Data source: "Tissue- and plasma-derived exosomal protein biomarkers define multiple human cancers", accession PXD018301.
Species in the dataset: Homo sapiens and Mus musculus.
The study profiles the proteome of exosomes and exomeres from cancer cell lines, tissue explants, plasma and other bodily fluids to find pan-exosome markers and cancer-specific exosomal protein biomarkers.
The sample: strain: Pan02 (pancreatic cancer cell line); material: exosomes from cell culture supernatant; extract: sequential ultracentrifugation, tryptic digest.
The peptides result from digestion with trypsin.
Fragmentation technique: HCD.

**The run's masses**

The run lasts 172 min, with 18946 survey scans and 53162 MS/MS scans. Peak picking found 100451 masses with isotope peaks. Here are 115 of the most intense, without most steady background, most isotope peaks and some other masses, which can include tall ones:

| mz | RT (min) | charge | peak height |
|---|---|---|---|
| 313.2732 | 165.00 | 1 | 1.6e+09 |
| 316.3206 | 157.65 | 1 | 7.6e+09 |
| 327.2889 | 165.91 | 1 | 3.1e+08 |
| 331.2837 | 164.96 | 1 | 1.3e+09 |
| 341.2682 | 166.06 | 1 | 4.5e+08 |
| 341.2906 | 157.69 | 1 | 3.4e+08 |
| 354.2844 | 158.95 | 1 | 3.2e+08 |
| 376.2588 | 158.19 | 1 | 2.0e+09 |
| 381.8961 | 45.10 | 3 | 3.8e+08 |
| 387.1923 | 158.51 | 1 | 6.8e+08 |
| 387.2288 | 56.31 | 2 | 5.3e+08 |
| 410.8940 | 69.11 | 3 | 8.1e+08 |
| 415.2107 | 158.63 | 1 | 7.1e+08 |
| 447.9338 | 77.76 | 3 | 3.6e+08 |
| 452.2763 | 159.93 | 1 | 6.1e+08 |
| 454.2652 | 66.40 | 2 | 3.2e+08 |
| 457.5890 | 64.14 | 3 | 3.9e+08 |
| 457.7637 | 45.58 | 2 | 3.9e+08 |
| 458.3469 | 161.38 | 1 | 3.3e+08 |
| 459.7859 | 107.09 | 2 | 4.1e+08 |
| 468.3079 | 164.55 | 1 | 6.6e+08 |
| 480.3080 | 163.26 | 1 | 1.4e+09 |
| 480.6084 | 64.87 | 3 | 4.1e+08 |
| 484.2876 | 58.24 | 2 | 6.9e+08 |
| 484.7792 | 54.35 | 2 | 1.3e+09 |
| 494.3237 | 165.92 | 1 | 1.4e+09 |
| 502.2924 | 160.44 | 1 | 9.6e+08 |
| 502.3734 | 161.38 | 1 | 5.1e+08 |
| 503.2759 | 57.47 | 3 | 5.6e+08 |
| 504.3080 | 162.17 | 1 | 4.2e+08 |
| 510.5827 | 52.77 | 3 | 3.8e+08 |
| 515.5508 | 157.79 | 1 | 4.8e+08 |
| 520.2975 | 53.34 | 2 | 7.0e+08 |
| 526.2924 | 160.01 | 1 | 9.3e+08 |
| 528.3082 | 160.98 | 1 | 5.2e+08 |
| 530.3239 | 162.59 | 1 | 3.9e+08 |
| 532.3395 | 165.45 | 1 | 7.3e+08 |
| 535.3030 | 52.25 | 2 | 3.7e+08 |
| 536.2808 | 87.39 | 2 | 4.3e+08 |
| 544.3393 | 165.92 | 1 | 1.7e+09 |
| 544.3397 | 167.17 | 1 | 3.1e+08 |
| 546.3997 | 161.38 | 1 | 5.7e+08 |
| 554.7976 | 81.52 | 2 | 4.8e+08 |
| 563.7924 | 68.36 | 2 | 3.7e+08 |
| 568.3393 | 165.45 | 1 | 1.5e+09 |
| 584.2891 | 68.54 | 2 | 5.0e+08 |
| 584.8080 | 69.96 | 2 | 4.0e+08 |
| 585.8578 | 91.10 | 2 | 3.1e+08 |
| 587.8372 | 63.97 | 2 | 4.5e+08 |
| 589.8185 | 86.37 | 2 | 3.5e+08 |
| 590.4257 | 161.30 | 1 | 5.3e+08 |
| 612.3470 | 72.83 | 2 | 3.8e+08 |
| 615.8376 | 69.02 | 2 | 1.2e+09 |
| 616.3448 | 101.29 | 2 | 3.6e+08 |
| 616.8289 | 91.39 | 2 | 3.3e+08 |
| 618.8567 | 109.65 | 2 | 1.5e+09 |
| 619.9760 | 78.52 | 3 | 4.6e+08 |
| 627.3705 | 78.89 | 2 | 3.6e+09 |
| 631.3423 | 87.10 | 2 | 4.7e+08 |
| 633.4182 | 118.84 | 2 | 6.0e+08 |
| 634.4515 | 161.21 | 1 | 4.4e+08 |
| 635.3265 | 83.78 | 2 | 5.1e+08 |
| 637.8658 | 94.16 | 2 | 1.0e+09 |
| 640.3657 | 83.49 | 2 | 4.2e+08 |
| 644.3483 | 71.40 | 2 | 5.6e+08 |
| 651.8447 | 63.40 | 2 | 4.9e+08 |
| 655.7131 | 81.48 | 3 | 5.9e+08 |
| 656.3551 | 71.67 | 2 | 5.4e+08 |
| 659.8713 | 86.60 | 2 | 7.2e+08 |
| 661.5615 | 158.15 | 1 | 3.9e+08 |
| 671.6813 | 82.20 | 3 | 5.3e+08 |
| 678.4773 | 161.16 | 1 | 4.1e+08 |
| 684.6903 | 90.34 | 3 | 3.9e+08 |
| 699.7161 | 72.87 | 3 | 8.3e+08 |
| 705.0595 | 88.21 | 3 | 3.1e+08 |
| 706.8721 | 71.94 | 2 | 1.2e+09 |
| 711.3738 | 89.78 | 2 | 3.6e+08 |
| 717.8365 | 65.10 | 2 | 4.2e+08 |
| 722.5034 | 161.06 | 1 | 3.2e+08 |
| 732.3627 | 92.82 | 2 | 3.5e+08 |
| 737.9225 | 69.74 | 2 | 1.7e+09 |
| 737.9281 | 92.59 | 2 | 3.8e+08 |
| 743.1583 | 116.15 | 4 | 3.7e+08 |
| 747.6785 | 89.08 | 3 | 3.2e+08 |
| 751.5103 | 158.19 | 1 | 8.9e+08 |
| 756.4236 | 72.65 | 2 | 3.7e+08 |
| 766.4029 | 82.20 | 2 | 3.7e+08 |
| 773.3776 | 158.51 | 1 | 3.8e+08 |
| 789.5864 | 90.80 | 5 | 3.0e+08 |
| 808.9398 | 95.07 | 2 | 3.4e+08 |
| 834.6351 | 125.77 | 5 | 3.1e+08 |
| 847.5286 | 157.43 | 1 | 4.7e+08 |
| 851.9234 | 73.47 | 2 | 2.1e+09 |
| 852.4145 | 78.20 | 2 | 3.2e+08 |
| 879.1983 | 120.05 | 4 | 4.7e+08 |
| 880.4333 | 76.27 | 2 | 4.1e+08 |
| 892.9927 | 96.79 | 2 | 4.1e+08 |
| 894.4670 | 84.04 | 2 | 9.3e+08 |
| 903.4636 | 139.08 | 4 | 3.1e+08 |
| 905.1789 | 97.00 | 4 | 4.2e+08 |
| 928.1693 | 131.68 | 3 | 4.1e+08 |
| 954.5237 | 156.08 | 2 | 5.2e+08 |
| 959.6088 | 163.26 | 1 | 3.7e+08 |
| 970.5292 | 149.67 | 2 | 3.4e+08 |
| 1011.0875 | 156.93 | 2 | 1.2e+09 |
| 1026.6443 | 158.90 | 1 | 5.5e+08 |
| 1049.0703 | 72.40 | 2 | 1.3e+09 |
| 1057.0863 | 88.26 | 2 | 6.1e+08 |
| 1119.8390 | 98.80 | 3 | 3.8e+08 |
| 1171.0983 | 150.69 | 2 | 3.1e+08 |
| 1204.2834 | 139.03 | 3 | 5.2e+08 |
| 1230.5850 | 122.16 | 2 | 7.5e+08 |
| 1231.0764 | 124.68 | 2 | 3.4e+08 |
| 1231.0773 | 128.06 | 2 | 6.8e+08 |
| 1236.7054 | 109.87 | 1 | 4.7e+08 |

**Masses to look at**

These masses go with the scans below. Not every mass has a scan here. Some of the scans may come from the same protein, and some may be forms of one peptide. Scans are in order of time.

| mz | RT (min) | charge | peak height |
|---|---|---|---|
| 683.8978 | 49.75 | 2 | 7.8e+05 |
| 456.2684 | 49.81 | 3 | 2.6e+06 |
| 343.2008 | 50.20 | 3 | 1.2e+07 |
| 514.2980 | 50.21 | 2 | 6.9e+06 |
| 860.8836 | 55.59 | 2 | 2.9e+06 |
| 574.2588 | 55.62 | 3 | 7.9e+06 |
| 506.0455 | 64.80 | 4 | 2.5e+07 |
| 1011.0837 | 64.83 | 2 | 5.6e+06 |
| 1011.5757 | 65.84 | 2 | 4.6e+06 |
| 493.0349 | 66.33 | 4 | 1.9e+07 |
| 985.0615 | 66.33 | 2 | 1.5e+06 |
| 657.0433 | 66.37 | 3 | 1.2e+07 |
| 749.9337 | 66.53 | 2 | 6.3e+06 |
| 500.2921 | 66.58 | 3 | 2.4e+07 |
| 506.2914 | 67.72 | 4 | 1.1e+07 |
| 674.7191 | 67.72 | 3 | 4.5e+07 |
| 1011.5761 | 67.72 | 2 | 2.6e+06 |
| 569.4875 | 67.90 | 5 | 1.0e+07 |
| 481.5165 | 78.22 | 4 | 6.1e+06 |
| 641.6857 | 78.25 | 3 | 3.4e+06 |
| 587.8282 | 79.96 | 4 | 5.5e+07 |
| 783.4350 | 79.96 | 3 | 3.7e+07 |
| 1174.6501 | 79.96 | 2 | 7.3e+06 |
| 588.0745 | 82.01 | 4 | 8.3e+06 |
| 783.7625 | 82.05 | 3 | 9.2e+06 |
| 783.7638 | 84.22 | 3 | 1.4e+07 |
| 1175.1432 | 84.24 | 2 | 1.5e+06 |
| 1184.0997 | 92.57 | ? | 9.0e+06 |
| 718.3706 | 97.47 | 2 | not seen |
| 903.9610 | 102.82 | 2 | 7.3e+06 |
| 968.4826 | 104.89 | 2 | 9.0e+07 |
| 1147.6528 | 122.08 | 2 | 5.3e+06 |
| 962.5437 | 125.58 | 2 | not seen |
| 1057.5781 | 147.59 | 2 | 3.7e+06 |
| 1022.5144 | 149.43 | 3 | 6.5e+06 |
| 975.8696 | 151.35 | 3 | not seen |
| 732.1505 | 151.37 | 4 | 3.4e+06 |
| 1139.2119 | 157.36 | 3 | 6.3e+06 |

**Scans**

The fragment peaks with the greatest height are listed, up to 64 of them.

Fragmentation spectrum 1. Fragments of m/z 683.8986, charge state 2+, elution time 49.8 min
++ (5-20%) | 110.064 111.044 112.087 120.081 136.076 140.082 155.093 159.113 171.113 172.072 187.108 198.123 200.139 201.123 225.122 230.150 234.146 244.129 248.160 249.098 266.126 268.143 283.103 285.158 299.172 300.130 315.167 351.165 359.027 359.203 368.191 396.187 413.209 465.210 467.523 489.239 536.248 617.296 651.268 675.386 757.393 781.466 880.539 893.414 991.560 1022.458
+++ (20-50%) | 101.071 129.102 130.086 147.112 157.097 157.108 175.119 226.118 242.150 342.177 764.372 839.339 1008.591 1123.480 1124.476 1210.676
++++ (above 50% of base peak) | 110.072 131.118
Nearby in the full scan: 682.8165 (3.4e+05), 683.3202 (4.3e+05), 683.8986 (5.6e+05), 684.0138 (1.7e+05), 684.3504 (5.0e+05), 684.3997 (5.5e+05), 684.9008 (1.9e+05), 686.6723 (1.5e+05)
Rank 1: RQVLLNGVQPSR
Chance of being right: 0.90
Alternatives: none
Source protein: Complement C3 (C3, Q2UVX4, Bos taurus), a common contaminant
Marked peaks: y1+ (175.119), y3+ (359.203), y7+ (757.393), y11+ (1210.676), b7+ (781.466), b8+ (880.539), b9+ (1008.591), y1-H2O+ (157.108), y3-NH3+ (342.177), b2-NH3+ (268.143), b9-NH3+ (991.560), prec-NH3++ (675.386), immonium Q (101.071), immonium R-NH3 (112.087)

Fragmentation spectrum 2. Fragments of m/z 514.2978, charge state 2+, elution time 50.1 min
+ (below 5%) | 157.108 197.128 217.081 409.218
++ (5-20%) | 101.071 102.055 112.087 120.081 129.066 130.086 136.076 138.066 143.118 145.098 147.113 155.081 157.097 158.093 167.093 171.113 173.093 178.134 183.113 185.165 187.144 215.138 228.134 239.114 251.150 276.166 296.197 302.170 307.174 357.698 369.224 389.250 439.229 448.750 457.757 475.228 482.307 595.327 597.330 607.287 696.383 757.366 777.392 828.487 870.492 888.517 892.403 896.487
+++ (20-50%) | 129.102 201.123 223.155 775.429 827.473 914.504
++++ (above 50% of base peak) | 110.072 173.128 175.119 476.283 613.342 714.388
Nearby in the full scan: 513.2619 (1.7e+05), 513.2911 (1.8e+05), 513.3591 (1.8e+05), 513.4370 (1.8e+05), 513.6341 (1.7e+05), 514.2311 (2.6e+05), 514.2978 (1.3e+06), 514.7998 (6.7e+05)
Rank 1: ISLTHSLTR
Chance of being right: 0.99
Alternatives: none
Source protein: Complement C3 (C3, Q2UVX4, Bos taurus), a common contaminant
Marked peaks: y1+ (175.119), y2+ (276.166), y3+ (389.250), y4+ (476.283), y5+ (613.342), y5++ (307.174), y6+ (714.388), y6++ (357.698), y7+ (827.473), y8+ (914.504), y8++ (457.757), b2+ (201.123), y1-H2O+ (157.108), y1-NH3+ (158.093), y5-H2O+ (595.327), y6-H2O+ (696.383), y8-H2O+ (896.487), y8-H2O++ (448.750), b2-H2O+ (183.113), b3-H2O+ (296.197), a2+ (173.128), internal-LT-CO (187.144), internal-LT-H2O (197.128), internal-LT (215.138), internal-TH (239.114), internal-SLT (302.170), internal-SLTH (439.229), immonium H (110.072), immonium R-NH3 (112.087)

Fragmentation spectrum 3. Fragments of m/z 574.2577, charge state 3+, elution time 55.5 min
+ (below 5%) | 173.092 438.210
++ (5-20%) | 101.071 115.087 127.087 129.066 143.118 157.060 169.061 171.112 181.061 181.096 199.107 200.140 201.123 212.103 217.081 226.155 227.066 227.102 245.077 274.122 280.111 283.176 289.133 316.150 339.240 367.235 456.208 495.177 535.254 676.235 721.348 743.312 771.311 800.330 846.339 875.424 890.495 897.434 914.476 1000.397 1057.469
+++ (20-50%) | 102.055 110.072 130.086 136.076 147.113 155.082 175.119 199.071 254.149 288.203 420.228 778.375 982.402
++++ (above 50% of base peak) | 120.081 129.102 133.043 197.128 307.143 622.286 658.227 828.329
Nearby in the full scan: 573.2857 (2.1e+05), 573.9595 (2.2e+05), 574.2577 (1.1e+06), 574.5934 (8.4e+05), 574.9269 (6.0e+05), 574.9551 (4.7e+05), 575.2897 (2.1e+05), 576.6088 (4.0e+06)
Rank 1: EDC[+57.0215]DRLGPGVSDIC[+57.0215]K
Chance of being right: 0.99
Alternatives: none
Source protein: Prosaposin (Psap, Q61207)
Marked peaks: y1+ (147.113), y2+ (307.143), y3+ (420.228), y4+ (535.254), y5+ (622.286), y6+ (721.348), y7+ (778.375), y8+ (875.424), b2+ (245.077), b5+ (676.235), b7+ (846.339), y1-H2O+ (129.102), y1-NH3+ (130.086), y2-H2O+ (289.133), b2-H2O+ (227.066), b5-H2O+ (658.227), b6-H2O+ (771.311), b7-H2O+ (828.329), b9-H2O+ (982.402), a1+ (102.055), a2+ (217.081), internal-GP-CO (127.087), internal-LG-CO (143.118), internal-GP (155.082), internal-LG (171.112), internal-GPG (212.103), internal-PGV (254.149), internal-IC[+57.0215] (274.122), internal-SDI (316.150), internal-PGVSD (456.208), immonium C(cam) (133.043)

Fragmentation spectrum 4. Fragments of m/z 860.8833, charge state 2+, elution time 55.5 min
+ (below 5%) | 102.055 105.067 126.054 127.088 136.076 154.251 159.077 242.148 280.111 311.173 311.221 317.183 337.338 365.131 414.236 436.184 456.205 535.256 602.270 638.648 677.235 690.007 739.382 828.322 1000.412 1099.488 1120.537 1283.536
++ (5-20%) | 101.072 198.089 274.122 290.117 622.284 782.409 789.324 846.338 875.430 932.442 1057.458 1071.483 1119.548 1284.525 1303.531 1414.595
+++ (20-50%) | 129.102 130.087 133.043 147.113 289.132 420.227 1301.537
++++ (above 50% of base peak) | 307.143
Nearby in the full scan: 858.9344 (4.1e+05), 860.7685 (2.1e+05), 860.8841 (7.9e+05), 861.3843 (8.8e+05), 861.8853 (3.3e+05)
The same neutral mass as scan 3, in a different charge state and at about the same time. The peaks in common include scan 3's b7+, y1+, y2+, y3+, y4+, y5+ and y8+.
Rank 1: EDC[+57.0215]DRLGPGVSDIC[+57.0215]K
Chance of being right: 0.99
Alternatives: none
Source protein: Prosaposin (Psap, Q61207)
Marked peaks: y1+ (147.113), y2+ (307.143), y3+ (420.227), y4+ (535.256), y5+ (622.284), y8+ (875.430), y9+ (932.442), b6+ (789.324), b7+ (846.338), b9+ (1000.412), b10+ (1099.488), b12+ (1301.537), y1-H2O+ (129.102), y1-NH3+ (130.087), y2-H2O+ (289.132), y2-NH3+ (290.117), b7-H2O+ (828.322), b12-H2O+ (1283.536), b12-NH3+ (1284.525), a1+ (102.055), a10+ (1071.483), internal-IC[+57.0215] (274.122), internal-GPGV (311.173), internal-PGVSD (456.205), immonium C(cam) (133.043)

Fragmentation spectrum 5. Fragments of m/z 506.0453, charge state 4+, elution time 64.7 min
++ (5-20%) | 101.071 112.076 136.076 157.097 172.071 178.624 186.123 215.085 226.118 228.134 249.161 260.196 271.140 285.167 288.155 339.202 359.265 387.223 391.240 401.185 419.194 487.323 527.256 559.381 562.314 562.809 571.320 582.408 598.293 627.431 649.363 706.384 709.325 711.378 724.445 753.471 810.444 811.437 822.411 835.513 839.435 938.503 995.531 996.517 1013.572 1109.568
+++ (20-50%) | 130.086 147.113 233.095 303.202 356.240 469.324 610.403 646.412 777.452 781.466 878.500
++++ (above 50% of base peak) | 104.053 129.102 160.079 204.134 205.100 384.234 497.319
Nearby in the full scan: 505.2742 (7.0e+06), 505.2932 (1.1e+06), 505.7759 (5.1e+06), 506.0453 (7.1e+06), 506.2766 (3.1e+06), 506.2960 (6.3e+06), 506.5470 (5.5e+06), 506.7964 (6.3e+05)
Rank 1: RQVLLNGVQPSRADALVGK
Chance of being right: 0.99
Alternatives: none
Source protein: Complement C3 (C3, Q2UVX4, Bos taurus), a common contaminant
Marked peaks: y1+ (147.113), y2+ (204.134), y3+ (303.202), y5+ (487.323), y10+ (1013.572), y11++ (571.320), y13++ (649.363), y14++ (706.384), b2+ (285.167), b3+ (384.234), b4+ (497.319), b4++ (249.161), b5+ (610.403), b6+ (724.445), b7+ (781.466), b7++ (391.240), y1-H2O+ (129.102), y1-NH3+ (130.086), y2-H2O+ (186.123), y11-H2O++ (562.314), y11-NH3++ (562.809), a3+ (356.240), a4+ (469.324), a5+ (582.408), a7+ (753.471), internal-GV (157.097), internal-NG (172.071), internal-QP (226.118), internal-QV (228.134), internal-NGV (271.140), internal-PSRAD (527.256), internal-PSRADA (598.293), immonium Q (101.071)

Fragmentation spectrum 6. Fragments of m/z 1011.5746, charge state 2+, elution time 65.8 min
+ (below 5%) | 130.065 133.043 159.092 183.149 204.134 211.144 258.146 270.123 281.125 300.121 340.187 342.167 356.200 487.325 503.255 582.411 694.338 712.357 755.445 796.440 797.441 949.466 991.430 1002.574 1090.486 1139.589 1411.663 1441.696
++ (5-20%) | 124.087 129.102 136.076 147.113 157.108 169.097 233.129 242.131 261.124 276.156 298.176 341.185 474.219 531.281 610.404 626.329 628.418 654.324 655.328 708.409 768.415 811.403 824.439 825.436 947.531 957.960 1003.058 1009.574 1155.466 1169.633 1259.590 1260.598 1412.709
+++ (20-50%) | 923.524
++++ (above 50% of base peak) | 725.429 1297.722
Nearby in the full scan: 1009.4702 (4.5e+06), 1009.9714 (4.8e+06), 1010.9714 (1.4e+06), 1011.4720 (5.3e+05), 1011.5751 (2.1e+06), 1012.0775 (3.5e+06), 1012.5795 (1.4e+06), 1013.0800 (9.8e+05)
Compared with scan 5, this peptide measures about 0.98 Da heavier. Recurring here: scan 5's b5+, y1+, y2+ and y5+. Moved by the same mass: that scan's b6+ to 725.429.
Rank 1: RQVLLN[+0.9840]GVQPSRADALVGK
Chance of being right: 0.75
Alternatives: none
Source protein: Complement C3 (C3, Q2UVX4, Bos taurus), a common contaminant, if the peptide is right
Marked peaks: y1+ (147.113), y2+ (204.134), y5+ (487.325), y13+ (1297.722), b5+ (610.404), b6+ (725.429), b9+ (1009.574), b14++ (768.415), y1-H2O+ (129.102), b6-NH3+ (708.409), a5+ (582.411), prec-H2O++ (1002.574), prec-NH3++ (1003.058)

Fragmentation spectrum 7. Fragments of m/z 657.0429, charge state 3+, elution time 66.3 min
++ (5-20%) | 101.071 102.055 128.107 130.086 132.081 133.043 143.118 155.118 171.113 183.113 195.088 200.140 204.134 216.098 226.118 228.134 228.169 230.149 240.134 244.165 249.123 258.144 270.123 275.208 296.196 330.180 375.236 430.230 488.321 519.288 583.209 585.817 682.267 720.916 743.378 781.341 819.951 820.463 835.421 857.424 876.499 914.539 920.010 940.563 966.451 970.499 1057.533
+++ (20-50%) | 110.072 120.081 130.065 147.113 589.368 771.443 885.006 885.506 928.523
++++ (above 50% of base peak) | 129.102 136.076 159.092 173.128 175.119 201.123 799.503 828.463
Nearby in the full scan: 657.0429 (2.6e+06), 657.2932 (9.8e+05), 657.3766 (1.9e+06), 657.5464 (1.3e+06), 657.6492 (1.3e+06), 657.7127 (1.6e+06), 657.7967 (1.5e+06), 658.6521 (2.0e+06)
Rank 1: LSINTQNKRDPLTITVR
Chance of being right: 0.99
Alternatives: none
Source protein: Complement C3 (C3, Q2UVX4, Bos taurus), a common contaminant
Marked peaks: y1+ (175.119), y3+ (375.236), y4+ (488.321), y5+ (589.368), y7+ (799.503), y8+ (914.539), y12++ (720.916), y13++ (771.443), y14++ (828.463), y15++ (885.006), y16++ (928.523), b2+ (201.123), b10++ (585.817), y14-NH3++ (819.951), y15-NH3++ (876.499), y16-NH3++ (920.010), b2-H2O+ (183.113), b3-H2O+ (296.196), a2+ (173.128), internal-IN-CO (200.140), internal-NT (216.098), internal-IN (228.134), immonium Q (101.071), y15++ iso1 (885.506)

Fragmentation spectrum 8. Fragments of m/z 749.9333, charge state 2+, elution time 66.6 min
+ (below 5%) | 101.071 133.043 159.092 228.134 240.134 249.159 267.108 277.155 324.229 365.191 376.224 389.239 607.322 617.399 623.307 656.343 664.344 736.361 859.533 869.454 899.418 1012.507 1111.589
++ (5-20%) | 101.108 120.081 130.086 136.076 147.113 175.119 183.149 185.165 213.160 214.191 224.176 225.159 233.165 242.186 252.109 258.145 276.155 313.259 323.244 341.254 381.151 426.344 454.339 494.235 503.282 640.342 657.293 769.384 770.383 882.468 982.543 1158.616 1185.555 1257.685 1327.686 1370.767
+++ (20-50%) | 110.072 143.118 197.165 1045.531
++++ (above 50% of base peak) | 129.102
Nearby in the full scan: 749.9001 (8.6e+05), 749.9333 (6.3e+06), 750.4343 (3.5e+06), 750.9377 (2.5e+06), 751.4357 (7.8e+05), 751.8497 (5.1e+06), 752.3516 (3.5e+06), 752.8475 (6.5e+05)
Rank 1: KLVLYLEHNLEK
Chance of being right: 0.99
Alternatives: none
Source protein: Prosaposin (Psap, Q61207)
Marked peaks: y1+ (147.113), y2+ (276.155), y3+ (389.239), y4+ (503.282), y5+ (640.342), y6+ (769.384), y7+ (882.468), y8+ (1045.531), y9+ (1158.616), y10+ (1257.685), y11+ (1370.767), b2+ (242.186), b3+ (341.254), b4+ (454.339), b5+ (617.399), b7+ (859.533), y1-H2O+ (129.102), y1-NH3+ (130.086), y2-H2O+ (258.145), b2-H2O+ (224.176), b2-NH3+ (225.159), b3-H2O+ (323.244), b3-NH3+ (324.229), a1+ (101.108), a2+ (214.191), a3+ (313.259), a4+ (426.344), internal-LV-CO (185.165), internal-LV (213.160), internal-NL (228.134), internal-LY-CO (249.159), internal-HN (252.109), internal-EH (267.108), internal-LY (277.155), internal-HNL (365.191), internal-VLY (376.224), internal-EHN (381.151), internal-LEHN (494.235), immonium H (110.072), immonium Y (136.076)

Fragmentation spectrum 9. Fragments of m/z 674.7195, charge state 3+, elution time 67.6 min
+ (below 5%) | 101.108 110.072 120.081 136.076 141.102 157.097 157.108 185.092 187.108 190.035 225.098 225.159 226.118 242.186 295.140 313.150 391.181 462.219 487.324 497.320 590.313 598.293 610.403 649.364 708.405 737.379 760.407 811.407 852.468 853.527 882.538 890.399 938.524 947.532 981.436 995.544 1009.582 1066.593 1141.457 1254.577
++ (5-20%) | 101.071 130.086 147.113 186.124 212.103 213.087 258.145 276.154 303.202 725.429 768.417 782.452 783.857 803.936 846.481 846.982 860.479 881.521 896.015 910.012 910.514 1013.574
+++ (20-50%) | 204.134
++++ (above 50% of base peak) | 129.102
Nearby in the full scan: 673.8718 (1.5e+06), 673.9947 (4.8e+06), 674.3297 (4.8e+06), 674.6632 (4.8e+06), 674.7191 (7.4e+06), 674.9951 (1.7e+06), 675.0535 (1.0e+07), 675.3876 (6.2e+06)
Compared with scan 5, the neutral mass is about 0.98 Da heavier. Shared peaks include that scan's b4+, b5+, y1+, y2+, y3+, y5+, y10+ and y13++. Moved by the same mass: scan 5's b6+ to 725.429, b7+ to 782.452.
Rank 1: RQVLLN[+0.9840]GVQPSRADALVGK
Chance of being right: 0.99
Alternatives: none
Source protein: Complement C3 (C3, Q2UVX4, Bos taurus), a common contaminant
Marked peaks: y1+ (147.113), y2+ (204.134), y3+ (303.202), y5+ (487.324), y10+ (1013.574), y13++ (649.364), b4+ (497.320), b5+ (610.403), b6+ (725.429), b7+ (782.452), b8+ (881.521), b9+ (1009.582), b14++ (768.417), b15++ (803.936), b16++ (860.479), b17++ (910.012), b18++ (938.524), y1-H2O+ (129.102), y1-NH3+ (130.086), y2-H2O+ (186.124), y2-NH3+ (187.108), b6-NH3+ (708.405), a8+ (853.527), internal-GV (157.097), internal-PS (185.092), internal-QP (226.118), internal-QPS-H2O (295.140), internal-QPS (313.150), internal-PSRADA (598.293), immonium Q (101.071), immonium K (101.108), b17++ iso1 (910.514)

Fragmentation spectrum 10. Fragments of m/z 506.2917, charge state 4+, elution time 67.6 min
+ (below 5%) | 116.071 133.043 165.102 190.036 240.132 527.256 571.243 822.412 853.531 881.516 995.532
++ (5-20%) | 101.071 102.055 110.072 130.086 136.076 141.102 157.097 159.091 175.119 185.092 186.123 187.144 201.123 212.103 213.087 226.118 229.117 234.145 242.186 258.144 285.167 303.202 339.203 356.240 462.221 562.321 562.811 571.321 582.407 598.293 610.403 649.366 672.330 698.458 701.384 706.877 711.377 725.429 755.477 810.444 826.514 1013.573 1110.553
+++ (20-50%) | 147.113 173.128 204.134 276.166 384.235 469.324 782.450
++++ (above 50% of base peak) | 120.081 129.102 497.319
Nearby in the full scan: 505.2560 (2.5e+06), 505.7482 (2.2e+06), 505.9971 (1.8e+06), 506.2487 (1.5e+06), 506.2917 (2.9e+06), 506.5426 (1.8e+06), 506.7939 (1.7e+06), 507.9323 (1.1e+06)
The same neutral mass as scan 9, at another charge and at about the same time. Shared peaks include that scan's b6+, b7+, b8+, y1+, y2+, y3+, y10+ and y13++.
Rank 1: RQVLLN[+0.9840]GVQPSRADALVGK
Chance of being right: 0.99
Alternatives: none
Source protein: Complement C3 (C3, Q2UVX4, Bos taurus), a common contaminant
Marked peaks: y1+ (147.113), y2+ (204.134), y3+ (303.202), y10+ (1013.573), y11++ (571.321), y13++ (649.366), y14++ (706.877), b2+ (285.167), b3+ (384.235), b4+ (497.319), b5+ (610.403), b6+ (725.429), b7+ (782.450), b8+ (881.516), y1-H2O+ (129.102), y1-NH3+ (130.086), y2-H2O+ (186.123), y11-NH3++ (562.811), a3+ (356.240), a4+ (469.324), a5+ (582.407), internal-PSRAD (527.256), internal-PSRADA (598.293), immonium Q (101.071)

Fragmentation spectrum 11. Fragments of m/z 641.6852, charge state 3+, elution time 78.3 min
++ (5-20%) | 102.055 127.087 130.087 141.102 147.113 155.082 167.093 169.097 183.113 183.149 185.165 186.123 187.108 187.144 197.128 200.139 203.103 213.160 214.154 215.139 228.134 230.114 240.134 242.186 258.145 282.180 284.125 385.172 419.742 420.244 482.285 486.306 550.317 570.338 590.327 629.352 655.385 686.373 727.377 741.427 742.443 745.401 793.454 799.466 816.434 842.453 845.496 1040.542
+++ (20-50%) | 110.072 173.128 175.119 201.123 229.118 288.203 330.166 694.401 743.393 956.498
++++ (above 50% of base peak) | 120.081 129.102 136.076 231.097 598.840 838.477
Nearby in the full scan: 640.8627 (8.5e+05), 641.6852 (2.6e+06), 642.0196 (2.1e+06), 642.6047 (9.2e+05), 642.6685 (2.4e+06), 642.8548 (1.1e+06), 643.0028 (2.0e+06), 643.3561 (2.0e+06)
Rank 1: VELKPGETLNVNFH[+57.0215]LR
Chance of being right: 0.90
Alternatives: none
Source protein: Complement C3 (C3, Q2UVX4, Bos taurus), a common contaminant
Marked peaks: y1+ (175.119), y2+ (288.203), y3+ (482.285), y4+ (629.352), y5+ (743.393), y7+ (956.498), y12++ (727.377), b2+ (229.118), a2+ (201.123), internal-PGE (284.125), internal-PGET (385.172), immonium E (102.055), immonium H (110.072), immonium F (120.081)

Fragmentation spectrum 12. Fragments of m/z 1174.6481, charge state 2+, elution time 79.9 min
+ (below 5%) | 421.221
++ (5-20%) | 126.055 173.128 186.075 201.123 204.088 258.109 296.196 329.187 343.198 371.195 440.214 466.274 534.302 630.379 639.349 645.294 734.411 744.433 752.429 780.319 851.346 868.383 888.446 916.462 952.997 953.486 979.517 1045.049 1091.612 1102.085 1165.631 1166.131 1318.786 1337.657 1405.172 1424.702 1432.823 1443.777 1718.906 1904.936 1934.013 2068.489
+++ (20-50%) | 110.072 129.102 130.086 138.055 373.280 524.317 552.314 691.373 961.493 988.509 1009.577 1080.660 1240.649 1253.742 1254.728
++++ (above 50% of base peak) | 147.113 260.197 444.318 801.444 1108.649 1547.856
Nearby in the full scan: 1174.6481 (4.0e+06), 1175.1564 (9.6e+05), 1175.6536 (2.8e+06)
Rank 1: ISLTHSLTRVPINDGNGEAILK
Chance of being right: 0.99
Alternatives: none
Source protein: Complement C3 (C3, Q2UVX4, Bos taurus), a common contaminant
Marked peaks: y1+ (147.113), y2+ (260.197), y3+ (373.280), y4+ (444.318), y6+ (630.379), y7+ (744.433), y8+ (801.444), y9+ (916.462), y12+ (1240.649), y18+ (1934.013), b2+ (201.123), b5+ (552.314), b6+ (639.349), b7+ (752.429), b9+ (1009.577), b10+ (1108.649), b12+ (1318.786), b13+ (1432.823), b14+ (1547.856), b16+ (1718.906), b18++ (952.997), b19++ (988.509), b20++ (1045.049), y1-H2O+ (129.102), y1-NH3+ (130.086), b3-H2O+ (296.196), b5-H2O+ (534.302), b7-H2O+ (734.411), b10-NH3+ (1091.612), b19-H2O++ (979.517), a2+ (173.128), a5+ (524.317), prec-H2O++ (1165.631), prec-NH3++ (1166.131), internal-GEA (258.109), internal-GEAI (371.195), internal-PIND (440.214), immonium H (110.072)

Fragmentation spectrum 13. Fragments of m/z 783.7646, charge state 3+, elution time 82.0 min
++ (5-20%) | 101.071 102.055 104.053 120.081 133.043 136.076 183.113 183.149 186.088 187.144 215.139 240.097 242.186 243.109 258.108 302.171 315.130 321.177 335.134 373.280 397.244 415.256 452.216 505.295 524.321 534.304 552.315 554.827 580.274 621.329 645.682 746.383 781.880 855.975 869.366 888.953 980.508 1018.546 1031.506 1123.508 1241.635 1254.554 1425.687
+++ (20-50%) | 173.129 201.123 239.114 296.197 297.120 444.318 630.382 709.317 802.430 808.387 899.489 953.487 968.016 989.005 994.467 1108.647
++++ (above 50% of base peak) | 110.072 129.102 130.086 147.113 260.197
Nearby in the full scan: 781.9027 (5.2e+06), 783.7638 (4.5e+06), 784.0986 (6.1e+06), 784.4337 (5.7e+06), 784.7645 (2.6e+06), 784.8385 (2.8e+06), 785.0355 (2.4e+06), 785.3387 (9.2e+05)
Relative to scan 12, the neutral mass is about 0.99 Da heavier. Recurring here: that scan's b2+, b5+, b10+, y1+, y2+, y3+, y4+ and y6+. Moved by the same mass, divided by the ion's charge: scan 12's b18++ to 953.487, b19++ to 989.005, y8+ to 802.430, y12+ to 1241.635.
Rank 1: ISLTHSLTRVPINDGN[+0.9840]GEAILK
Chance of being right: 0.95
Alternatives: none
Source protein: Complement C3 (C3, Q2UVX4, Bos taurus), a common contaminant
Marked peaks: y1+ (147.113), y2+ (260.197), y3+ (373.280), y3++ (187.144), y4+ (444.318), y6+ (630.382), y8+ (802.430), y10+ (1031.506), y12+ (1241.635), y16++ (855.975), y17++ (899.489), y18++ (968.016), y19++ (1018.546), b2+ (201.123), b4+ (415.256), b5+ (552.315), b9++ (505.295), b10+ (1108.647), b10++ (554.827), b18++ (953.487), b19++ (989.005), y1-H2O+ (129.102), y1-NH3+ (130.086), y2-H2O+ (242.186), b2-H2O+ (183.113), b3-H2O+ (296.197), b4-H2O+ (397.244), b5-H2O+ (534.304), a2+ (173.129), a5+ (524.321), internal-LT (215.139), internal-TH (239.114), internal-GEA-H2O (240.097), internal-GEA (258.108), internal-SLT (302.171), immonium E (102.055), immonium H (110.072)

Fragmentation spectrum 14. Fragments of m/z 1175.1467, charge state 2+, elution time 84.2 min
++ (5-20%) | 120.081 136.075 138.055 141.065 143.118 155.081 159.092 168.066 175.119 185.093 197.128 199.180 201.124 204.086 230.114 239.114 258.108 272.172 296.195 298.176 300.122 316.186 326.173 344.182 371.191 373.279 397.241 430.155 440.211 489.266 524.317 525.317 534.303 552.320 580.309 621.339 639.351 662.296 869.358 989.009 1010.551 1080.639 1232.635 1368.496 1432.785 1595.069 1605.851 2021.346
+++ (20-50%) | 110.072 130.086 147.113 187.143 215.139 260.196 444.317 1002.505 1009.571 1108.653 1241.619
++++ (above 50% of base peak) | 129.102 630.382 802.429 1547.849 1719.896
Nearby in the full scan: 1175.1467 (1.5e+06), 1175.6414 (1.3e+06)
Same neutral mass as scan 13, in a different charge state, but 2 min later. Shared peaks include scan 13's b19++, y1+, y2+, y3+, y4+, y6+, y8+ and y12+.
Rank 1: ISLTHSLTRVPINDGN[+0.9840]GEAILK
Chance of being right: 0.98
Alternatives: none
Source protein: Complement C3 (C3, Q2UVX4, Bos taurus), a common contaminant
Marked peaks: y1+ (147.113), y2+ (260.196), y3+ (373.279), y4+ (444.317), y6+ (630.382), y8+ (802.429), y12+ (1241.619), b2+ (201.124), b5+ (552.320), b6+ (639.351), b9+ (1009.571), b10+ (1108.653), b14+ (1547.849), b16+ (1719.896), b19++ (989.009), y1-H2O+ (129.102), y1-NH3+ (130.086), b3-H2O+ (296.195), b4-H2O+ (397.241), b5-H2O+ (534.303), b6-H2O+ (621.339), a5+ (524.317), internal-LT-CO (187.143), internal-VP (197.128), internal-LT (215.139), internal-TH (239.114), internal-GEA (258.108), internal-GEAI (371.191), internal-PIND (440.211), immonium H (110.072)

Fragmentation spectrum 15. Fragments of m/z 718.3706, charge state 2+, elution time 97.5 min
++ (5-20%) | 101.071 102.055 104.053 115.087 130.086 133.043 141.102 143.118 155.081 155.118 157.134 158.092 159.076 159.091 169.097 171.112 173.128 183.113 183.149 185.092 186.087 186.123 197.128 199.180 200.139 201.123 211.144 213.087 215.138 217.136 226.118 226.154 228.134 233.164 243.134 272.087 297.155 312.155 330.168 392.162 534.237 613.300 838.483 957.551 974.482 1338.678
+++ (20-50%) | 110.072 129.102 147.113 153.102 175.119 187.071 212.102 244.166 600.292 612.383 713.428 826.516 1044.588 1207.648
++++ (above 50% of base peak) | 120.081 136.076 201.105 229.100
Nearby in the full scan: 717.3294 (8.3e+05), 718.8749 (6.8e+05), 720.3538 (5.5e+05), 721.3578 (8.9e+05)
Rank 1: PMYSMITPNILR
Chance of being right: 0.99
Alternatives: none
Source protein: Complement C3 (C3, Q2UVX4, Bos taurus), a common contaminant
Marked peaks: y1+ (175.119), y5+ (612.383), y6+ (713.428), y7+ (826.516), y8+ (957.551), y9+ (1044.588), y10+ (1207.648), y11+ (1338.678), b2+ (229.100), b3+ (392.162), y1-NH3+ (158.092), a2+ (201.105), immonium M (104.053), immonium Y (136.076)

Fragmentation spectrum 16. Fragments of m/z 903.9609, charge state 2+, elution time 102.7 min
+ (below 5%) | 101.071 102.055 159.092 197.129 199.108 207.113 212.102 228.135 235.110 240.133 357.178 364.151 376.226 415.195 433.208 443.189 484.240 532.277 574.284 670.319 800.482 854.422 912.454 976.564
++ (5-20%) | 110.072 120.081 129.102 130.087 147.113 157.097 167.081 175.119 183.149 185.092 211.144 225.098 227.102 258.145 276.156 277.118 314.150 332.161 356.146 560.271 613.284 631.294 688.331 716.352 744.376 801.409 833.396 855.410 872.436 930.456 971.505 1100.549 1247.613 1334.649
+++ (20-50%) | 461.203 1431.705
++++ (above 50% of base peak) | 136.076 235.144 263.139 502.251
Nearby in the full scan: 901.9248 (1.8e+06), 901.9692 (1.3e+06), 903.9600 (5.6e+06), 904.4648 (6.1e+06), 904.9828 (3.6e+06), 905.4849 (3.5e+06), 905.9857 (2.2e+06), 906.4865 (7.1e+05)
Rank 1: YVLPSFEVQLEPEEK
Chance of being right: 0.99
Alternatives: none
Source protein: Complement C3 (C3, Q2UVX4, Bos taurus), a common contaminant
Marked peaks: y1+ (147.113), y2+ (276.156), y4+ (502.251), y5+ (631.294), y6+ (744.376), y7+ (872.436), y8+ (971.505), y9+ (1100.549), y10+ (1247.613), y11+ (1334.649), y12+ (1431.705), y12++ (716.352), b2+ (263.139), b3+ (376.226), y1-H2O+ (129.102), y1-NH3+ (130.087), y2-H2O+ (258.145), y4-H2O+ (484.240), y5-H2O+ (613.284), y7-H2O+ (854.422), y7-NH3+ (855.410), a2+ (235.144), internal-PS-CO (157.097), internal-PS-H2O (167.081), internal-LP-CO (183.149), internal-PS (185.092), internal-EP-CO (199.108), internal-LP (211.144), internal-EP (227.102), internal-VQ (228.135), internal-FE (277.118), internal-PSF-H2O (314.150), internal-PSF (332.161), internal-EPE (356.146), internal-EVQ (357.178), internal-SFE (364.151), internal-PSFE (461.203), internal-PSFEV (560.271), internal-PSFEVQ (688.331), immonium Q (101.071), immonium E (102.055), immonium F (120.081), immonium Y (136.076)

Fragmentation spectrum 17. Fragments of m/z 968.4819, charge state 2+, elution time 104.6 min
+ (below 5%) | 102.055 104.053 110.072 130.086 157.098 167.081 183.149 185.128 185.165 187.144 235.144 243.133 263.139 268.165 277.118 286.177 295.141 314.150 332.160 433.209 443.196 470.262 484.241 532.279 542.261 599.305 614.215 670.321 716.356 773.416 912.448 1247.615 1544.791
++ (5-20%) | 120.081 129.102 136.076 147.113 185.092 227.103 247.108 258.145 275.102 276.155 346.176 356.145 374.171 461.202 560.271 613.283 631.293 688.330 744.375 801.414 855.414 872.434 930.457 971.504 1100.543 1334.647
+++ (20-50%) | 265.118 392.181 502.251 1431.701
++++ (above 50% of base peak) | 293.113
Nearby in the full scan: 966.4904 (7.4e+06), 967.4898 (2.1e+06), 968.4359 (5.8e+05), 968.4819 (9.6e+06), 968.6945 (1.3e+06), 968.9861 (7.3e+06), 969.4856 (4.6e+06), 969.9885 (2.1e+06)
Against scan 16, the neutral mass is about 129.04 Da heavier. Recurring here: that scan's y6+, y7+, y8+, y9+, y10+, y11+, y12+ and y12++. Moved by the same mass: scan 16's b2+ to 392.181 (b3+ here).
Rank 1: EYVLPSFEVQLEPEEK
Chance of being right: 0.99
Alternatives: none
Source protein: Complement C3 (C3, Q2UVX4, Bos taurus), a common contaminant
Marked peaks: y1+ (147.113), y2+ (276.155), y4+ (502.251), y5+ (631.293), y6+ (744.375), y7+ (872.434), y8+ (971.504), y9+ (1100.543), y10+ (1247.615), y11+ (1334.647), y12+ (1431.701), y12++ (716.356), y13+ (1544.791), b2+ (293.113), b3+ (392.181), y1-H2O+ (129.102), y1-NH3+ (130.086), y2-H2O+ (258.145), y4-H2O+ (484.241), y5-H2O+ (613.283), y7-NH3+ (855.414), y9-NH3++ (542.261), b2-H2O+ (275.102), b3-H2O+ (374.171), a1+ (102.055), a2+ (265.118), internal-PS-CO (157.098), internal-PS-H2O (167.081), internal-PS (185.092), internal-EP (227.103), internal-YV-CO (235.144), internal-LE (243.133), internal-YV (263.139), internal-FE (277.118), internal-PSF-H2O (314.150), internal-PSF (332.160), internal-EPE (356.145), internal-PSFE (461.202), internal-EVQL (470.262), internal-PSFEV (560.271), internal-PSFEVQ (688.330), immonium F (120.081), immonium Y (136.076)

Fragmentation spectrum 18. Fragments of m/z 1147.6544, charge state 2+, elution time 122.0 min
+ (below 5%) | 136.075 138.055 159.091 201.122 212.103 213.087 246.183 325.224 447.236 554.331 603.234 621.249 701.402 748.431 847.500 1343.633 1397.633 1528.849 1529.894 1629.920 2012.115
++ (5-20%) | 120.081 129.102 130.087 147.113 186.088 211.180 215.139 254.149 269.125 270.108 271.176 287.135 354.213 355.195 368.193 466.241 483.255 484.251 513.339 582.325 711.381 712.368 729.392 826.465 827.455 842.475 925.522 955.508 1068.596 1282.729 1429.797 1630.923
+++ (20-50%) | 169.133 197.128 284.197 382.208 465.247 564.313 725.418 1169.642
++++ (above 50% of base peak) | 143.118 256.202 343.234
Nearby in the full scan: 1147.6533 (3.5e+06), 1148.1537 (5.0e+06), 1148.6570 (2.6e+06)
Rank 1: [+57.0215]-LLPVGQTVFITIETPDGIPVK
Chance of being right: 0.65
Alternatives: none
Source protein: Complement C3 (C3, Q2UVX4, Bos taurus), a common contaminant, if the peptide is right
Marked peaks: y1+ (147.113), y2+ (246.183), y3+ (343.234), y5+ (513.339), y7+ (725.418), y8+ (826.465), y9+ (955.508), y10+ (1068.596), y11+ (1169.642), y12+ (1282.729), y13+ (1429.797), y14+ (1528.849), y15+ (1629.920), b2+ (284.197), y1-H2O+ (129.102), y1-NH3+ (130.087), y3-H2O+ (325.224), b7-H2O+ (748.431), b8-H2O+ (847.500), a1+ (143.118), a2+ (256.202), internal-PV-CO (169.133), internal-GQ (186.088), internal-PV (197.128), internal-TV (201.122), internal-PD (213.087), internal-IT (215.139), internal-PVG (254.149), internal-GQT-H2O (269.125), internal-PDG (270.108), internal-GQT (287.135), internal-PVGQ (382.208), internal-PVGQT (483.255), internal-PVGQTV (582.325), immonium F (120.081), y15+ iso1 (1630.923)

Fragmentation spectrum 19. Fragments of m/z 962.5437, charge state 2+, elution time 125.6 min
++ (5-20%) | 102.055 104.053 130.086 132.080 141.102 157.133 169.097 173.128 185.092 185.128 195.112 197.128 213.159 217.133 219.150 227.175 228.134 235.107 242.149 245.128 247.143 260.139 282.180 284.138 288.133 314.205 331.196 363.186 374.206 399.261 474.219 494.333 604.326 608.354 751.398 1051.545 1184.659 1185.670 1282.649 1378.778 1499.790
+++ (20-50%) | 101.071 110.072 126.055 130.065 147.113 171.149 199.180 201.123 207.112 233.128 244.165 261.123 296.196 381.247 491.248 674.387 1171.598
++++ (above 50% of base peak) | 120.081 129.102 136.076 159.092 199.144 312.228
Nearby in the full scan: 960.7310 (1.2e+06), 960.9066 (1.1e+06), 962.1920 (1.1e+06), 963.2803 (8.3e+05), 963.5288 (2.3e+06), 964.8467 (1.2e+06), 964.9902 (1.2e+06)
Rank 1: VVLISLQSGYLFIQTDK
Chance of being right: 0.99
Alternatives: none
Source protein: Complement C3 (C3, Q2UVX4, Bos taurus), a common contaminant
Marked peaks: y1+ (147.113), y3+ (363.186), y4+ (491.248), y5+ (604.326), y6+ (751.398), y10+ (1171.598), y13+ (1499.790), b2+ (199.144), b3+ (312.228), y1-H2O+ (129.102), y1-NH3+ (130.086), y4-NH3+ (474.219), b5-H2O+ (494.333), a2+ (171.149), internal-LIS-H2O (296.196), internal-LIS (314.205), immonium Q (101.071), immonium F (120.081), immonium Y (136.076)

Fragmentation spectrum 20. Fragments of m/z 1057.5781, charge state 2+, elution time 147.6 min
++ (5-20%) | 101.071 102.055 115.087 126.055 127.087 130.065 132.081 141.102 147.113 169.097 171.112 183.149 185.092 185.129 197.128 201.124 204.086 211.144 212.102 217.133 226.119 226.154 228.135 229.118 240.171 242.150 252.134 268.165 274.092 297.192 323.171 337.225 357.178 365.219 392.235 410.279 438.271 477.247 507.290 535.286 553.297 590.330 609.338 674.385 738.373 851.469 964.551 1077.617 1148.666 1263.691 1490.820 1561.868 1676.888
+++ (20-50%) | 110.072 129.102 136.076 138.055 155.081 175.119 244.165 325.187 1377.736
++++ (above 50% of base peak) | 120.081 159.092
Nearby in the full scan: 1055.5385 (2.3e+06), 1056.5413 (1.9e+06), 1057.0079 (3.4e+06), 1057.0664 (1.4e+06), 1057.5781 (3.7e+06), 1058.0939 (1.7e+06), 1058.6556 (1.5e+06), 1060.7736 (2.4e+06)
Rank 1: PGIGLDAINDALLLEASIYR
Chance of being right: 0.99
Alternatives: none
Source protein: Farnesyl pyrophosphate synthase (Fdps, Q920E5)
Marked peaks: y1+ (175.119), y5+ (609.338), y6+ (738.373), y8+ (964.551), y10+ (1148.666), y12+ (1377.736), y13+ (1490.820), y14+ (1561.868), y15+ (1676.888), b2+ (155.081), b3+ (268.165), b4+ (325.187), b5+ (438.271), b6+ (553.297), b9+ (851.469), b13+ (1263.691), b6-H2O+ (535.286), a2+ (127.087), a3+ (240.171), a4+ (297.192), a5+ (410.279), internal-GIG (228.135), internal-GLDA (357.178), immonium E (102.055), immonium Y (136.076)

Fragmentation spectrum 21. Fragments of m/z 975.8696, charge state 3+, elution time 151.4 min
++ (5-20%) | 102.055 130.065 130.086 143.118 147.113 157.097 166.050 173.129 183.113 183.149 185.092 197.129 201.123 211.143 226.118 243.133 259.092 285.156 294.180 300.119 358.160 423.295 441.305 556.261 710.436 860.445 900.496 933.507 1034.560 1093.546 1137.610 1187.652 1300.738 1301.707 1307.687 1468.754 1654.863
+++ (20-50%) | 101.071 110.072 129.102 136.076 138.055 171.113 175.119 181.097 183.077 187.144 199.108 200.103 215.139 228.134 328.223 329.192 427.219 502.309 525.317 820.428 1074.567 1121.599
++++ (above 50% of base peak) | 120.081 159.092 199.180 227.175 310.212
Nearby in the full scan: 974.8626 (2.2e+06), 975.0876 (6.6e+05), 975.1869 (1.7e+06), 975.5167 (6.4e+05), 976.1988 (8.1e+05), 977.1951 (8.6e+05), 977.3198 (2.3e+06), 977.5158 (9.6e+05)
Rank 1: LLPTLDELLASSSHFLLGTWLDQARK at M+1
Chance of being right: 0.55
Alternatives: none
Source protein: Alpha-N-acetylglucosaminidase (Naglu, O88325), if the peptide is right
Marked peaks: y1+ (147.113), y4+ (502.309), y9+ (1074.567), y10+ (1187.652), y11+ (1300.738), b2+ (227.175), y1-H2O+ (129.102), y1-NH3+ (130.086), y14-NH3+ (1654.863), a2+ (199.180), internal-LDE (358.160), internal-PTLD (427.219), internal-PTLDE (556.261), immonium Q (101.071), immonium E (102.055), immonium H (110.072), immonium F (120.081), immonium W (159.092)

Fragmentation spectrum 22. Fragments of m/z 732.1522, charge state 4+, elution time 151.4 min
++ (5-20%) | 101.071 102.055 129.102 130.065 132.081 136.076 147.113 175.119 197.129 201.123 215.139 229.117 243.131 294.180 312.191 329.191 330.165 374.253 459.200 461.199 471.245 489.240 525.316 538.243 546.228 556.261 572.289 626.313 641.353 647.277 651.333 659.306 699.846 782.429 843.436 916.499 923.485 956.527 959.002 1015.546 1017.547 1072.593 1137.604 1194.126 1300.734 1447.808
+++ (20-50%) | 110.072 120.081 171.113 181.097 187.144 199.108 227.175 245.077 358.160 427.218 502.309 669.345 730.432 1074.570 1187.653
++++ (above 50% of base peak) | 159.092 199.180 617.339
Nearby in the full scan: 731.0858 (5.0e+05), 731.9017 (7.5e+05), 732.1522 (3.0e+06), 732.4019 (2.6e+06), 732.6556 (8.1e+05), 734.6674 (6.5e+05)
Rank 1: LLPTLDELLASSSHFLLGTWLDQARK at M+1
Chance of being right: 0.99
Alternatives: none
Source protein: Alpha-N-acetylglucosaminidase (Naglu, O88325)
Marked peaks: y1+ (147.113), y3+ (374.253), y4+ (502.309), y5+ (617.339), y7+ (916.499), y8+ (1017.547), y9+ (1074.570), y10+ (1187.653), y11+ (1300.734), y12+ (1447.808), y16++ (923.485), y17++ (959.002), y18++ (1015.546), y21++ (1194.126), b2+ (227.175), b7+ (782.429), y1-H2O+ (129.102), a2+ (199.180), internal-LG (171.113), internal-PT-H2O (181.097), internal-TL-CO (187.144), internal-TL-H2O (197.129), internal-PT (199.108), internal-LD-CO (201.123), internal-TL (215.139), internal-LD (229.117), internal-DE (245.077), internal-LPT-H2O (294.180), internal-LPT (312.191), internal-TLD (330.165), internal-LDE (358.160), internal-PTLD (427.218), internal-SSHF (459.200), internal-LDEL (471.245), internal-PTLDE (556.261), internal-PTLDEL (669.345), immonium Q (101.071), immonium E (102.055), immonium H (110.072), immonium F (120.081), immonium W (159.092)

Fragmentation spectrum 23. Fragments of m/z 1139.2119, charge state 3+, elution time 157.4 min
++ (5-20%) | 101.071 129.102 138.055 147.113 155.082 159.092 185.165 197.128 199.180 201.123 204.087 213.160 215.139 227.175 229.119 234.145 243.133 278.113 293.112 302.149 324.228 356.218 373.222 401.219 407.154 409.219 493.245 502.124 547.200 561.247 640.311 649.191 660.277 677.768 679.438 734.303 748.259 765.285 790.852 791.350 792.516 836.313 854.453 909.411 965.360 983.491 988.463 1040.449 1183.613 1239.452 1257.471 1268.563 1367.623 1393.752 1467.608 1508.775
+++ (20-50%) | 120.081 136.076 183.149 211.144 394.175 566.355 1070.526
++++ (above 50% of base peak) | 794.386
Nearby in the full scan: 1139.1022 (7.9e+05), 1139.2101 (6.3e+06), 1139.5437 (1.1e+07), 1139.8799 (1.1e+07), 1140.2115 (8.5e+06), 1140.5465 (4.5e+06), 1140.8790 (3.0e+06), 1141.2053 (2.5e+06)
Rank 1: QC[+57.0215]DDFVAEYEPLLLEILVEVMDPGFVC[+57.0215]SK
Chance of being right: 0.99
Alternatives: none
Source protein: Prosaposin (Psap, Q61207)
Marked peaks: y1+ (147.113), y2+ (234.145), y3+ (394.175), y4+ (493.245), y5+ (640.311), y7+ (794.386), y8+ (909.411), y9+ (1040.449), y11+ (1268.563), y12+ (1367.623), b6+ (765.285), b8+ (965.360), b10+ (1257.471), b12+ (1467.608), y1-H2O+ (129.102), b4-NH3+ (502.124), b5-NH3+ (649.191), b6-NH3+ (748.259), b10-H2O+ (1239.452), a1+ (101.071), internal-PG (155.082), internal-PL-CO (183.149), internal-LV-CO (185.165), internal-LL-CO (199.180), internal-VE-CO (201.123), internal-PL (211.144), internal-LV (213.160), internal-LE-CO (215.139), internal-LL (227.175), internal-VE (229.119), internal-LE (243.133), internal-EY (293.112), internal-PGF (302.149), internal-PLL (324.228), internal-LLE (356.218), internal-PGFV (401.219), internal-PGFVC[+57.0215] (561.247), internal-PLLLE (566.355), internal-PLLLEI (679.438), immonium F (120.081), immonium Y (136.076)

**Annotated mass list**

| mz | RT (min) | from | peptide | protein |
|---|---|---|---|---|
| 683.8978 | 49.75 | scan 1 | RQVLLNGVQPSR | C3 of Bos taurus, a contaminant |
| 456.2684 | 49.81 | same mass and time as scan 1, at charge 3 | RQVLLNGVQPSR | C3 of Bos taurus, a contaminant |
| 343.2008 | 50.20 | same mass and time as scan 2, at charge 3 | ISLTHSLTR | C3 of Bos taurus, a contaminant |
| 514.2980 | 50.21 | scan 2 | ISLTHSLTR | C3 of Bos taurus, a contaminant |
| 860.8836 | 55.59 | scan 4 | EDC[+57.0215]DRLGPGVSDIC[+57.0215]K | Psap |
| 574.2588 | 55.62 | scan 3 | EDC[+57.0215]DRLGPGVSDIC[+57.0215]K | Psap |
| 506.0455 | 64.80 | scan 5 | RQVLLNGVQPSRADALVGK | C3 of Bos taurus, a contaminant |
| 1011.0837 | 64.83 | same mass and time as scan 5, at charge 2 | RQVLLNGVQPSRADALVGK | C3 of Bos taurus, a contaminant |
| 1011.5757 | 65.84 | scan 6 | RQVLLN[+0.9840]GVQPSRADALVGK (uncertain) | C3 of Bos taurus, a contaminant, if the peptide is right |
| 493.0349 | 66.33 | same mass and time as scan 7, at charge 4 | LSINTQNKRDPLTITVR | C3 of Bos taurus, a contaminant |
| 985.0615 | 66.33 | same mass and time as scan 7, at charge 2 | LSINTQNKRDPLTITVR | C3 of Bos taurus, a contaminant |
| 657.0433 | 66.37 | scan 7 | LSINTQNKRDPLTITVR | C3 of Bos taurus, a contaminant |
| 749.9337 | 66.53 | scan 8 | KLVLYLEHNLEK | Psap |
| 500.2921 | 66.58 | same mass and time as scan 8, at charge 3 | KLVLYLEHNLEK | Psap |
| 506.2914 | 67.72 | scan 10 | RQVLLN[+0.9840]GVQPSRADALVGK | C3 of Bos taurus, a contaminant |
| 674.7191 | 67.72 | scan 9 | RQVLLN[+0.9840]GVQPSRADALVGK | C3 of Bos taurus, a contaminant |
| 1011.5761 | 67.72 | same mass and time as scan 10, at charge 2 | RQVLLN[+0.9840]GVQPSRADALVGK | C3 of Bos taurus, a contaminant |
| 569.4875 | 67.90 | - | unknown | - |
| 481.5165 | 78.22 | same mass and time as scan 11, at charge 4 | VELKPGETLNVNFH[+57.0215]LR | C3 of Bos taurus, a contaminant |
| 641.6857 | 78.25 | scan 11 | VELKPGETLNVNFH[+57.0215]LR | C3 of Bos taurus, a contaminant |
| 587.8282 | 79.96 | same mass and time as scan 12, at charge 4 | ISLTHSLTRVPINDGNGEAILK | C3 of Bos taurus, a contaminant |
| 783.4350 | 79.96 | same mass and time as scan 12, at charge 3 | ISLTHSLTRVPINDGNGEAILK | C3 of Bos taurus, a contaminant |
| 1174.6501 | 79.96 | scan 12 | ISLTHSLTRVPINDGNGEAILK | C3 of Bos taurus, a contaminant |
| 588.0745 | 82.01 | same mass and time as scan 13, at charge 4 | ISLTHSLTRVPINDGN[+0.9840]GEAILK | C3 of Bos taurus, a contaminant |
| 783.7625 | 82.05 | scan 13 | ISLTHSLTRVPINDGN[+0.9840]GEAILK | C3 of Bos taurus, a contaminant |
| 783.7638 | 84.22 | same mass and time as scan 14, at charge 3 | ISLTHSLTRVPINDGN[+0.9840]GEAILK | C3 of Bos taurus, a contaminant |
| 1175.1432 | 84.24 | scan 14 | ISLTHSLTRVPINDGN[+0.9840]GEAILK | C3 of Bos taurus, a contaminant |
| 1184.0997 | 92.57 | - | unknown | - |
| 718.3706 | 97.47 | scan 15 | PMYSMITPNILR | C3 of Bos taurus, a contaminant |
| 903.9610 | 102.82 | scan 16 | YVLPSFEVQLEPEEK | C3 of Bos taurus, a contaminant |
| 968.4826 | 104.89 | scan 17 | EYVLPSFEVQLEPEEK | C3 of Bos taurus, a contaminant |
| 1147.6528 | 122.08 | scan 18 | [+57.0215]-LLPVGQTVFITIETPDGIPVK (uncertain) | C3 of Bos taurus, a contaminant, if the peptide is right |
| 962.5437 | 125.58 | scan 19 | VVLISLQSGYLFIQTDK | C3 of Bos taurus, a contaminant |
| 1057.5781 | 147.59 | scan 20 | PGIGLDAINDALLLEASIYR | Fdps |
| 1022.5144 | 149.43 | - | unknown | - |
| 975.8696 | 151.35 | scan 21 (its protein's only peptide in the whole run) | LLPTLDELLASSSHFLLGTWLDQARK at M+1 (uncertain) | Naglu, if the peptide is right (rests on one peptide) |
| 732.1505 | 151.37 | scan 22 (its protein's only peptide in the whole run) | LLPTLDELLASSSHFLLGTWLDQARK at M+1 | Naglu (rests on one peptide) |
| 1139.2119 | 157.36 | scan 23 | QC[+57.0215]DDFVAEYEPLLLEILVEVMDPGFVC[+57.0215]SK | Psap |

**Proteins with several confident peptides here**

- Scans 1, 2, 5, 7, 9, 10, 11, 12, 13, 14, 15, 16, 17 and 19: 10 peptides of Complement C3 (C3, Q2UVX4, Bos taurus), a common contaminant. These scans cover residues 24-35, 119-135, 225-240, 281-321, 407-423 and 461-476 of its 1661 residues. Scans 6 and 18 may belong here too.
- Scans 3, 4, 8 and 23: 3 peptides of Prosaposin (Psap, Q61207). These scans cover residues 227-241, 447-458 and 483-511 of its 557 residues.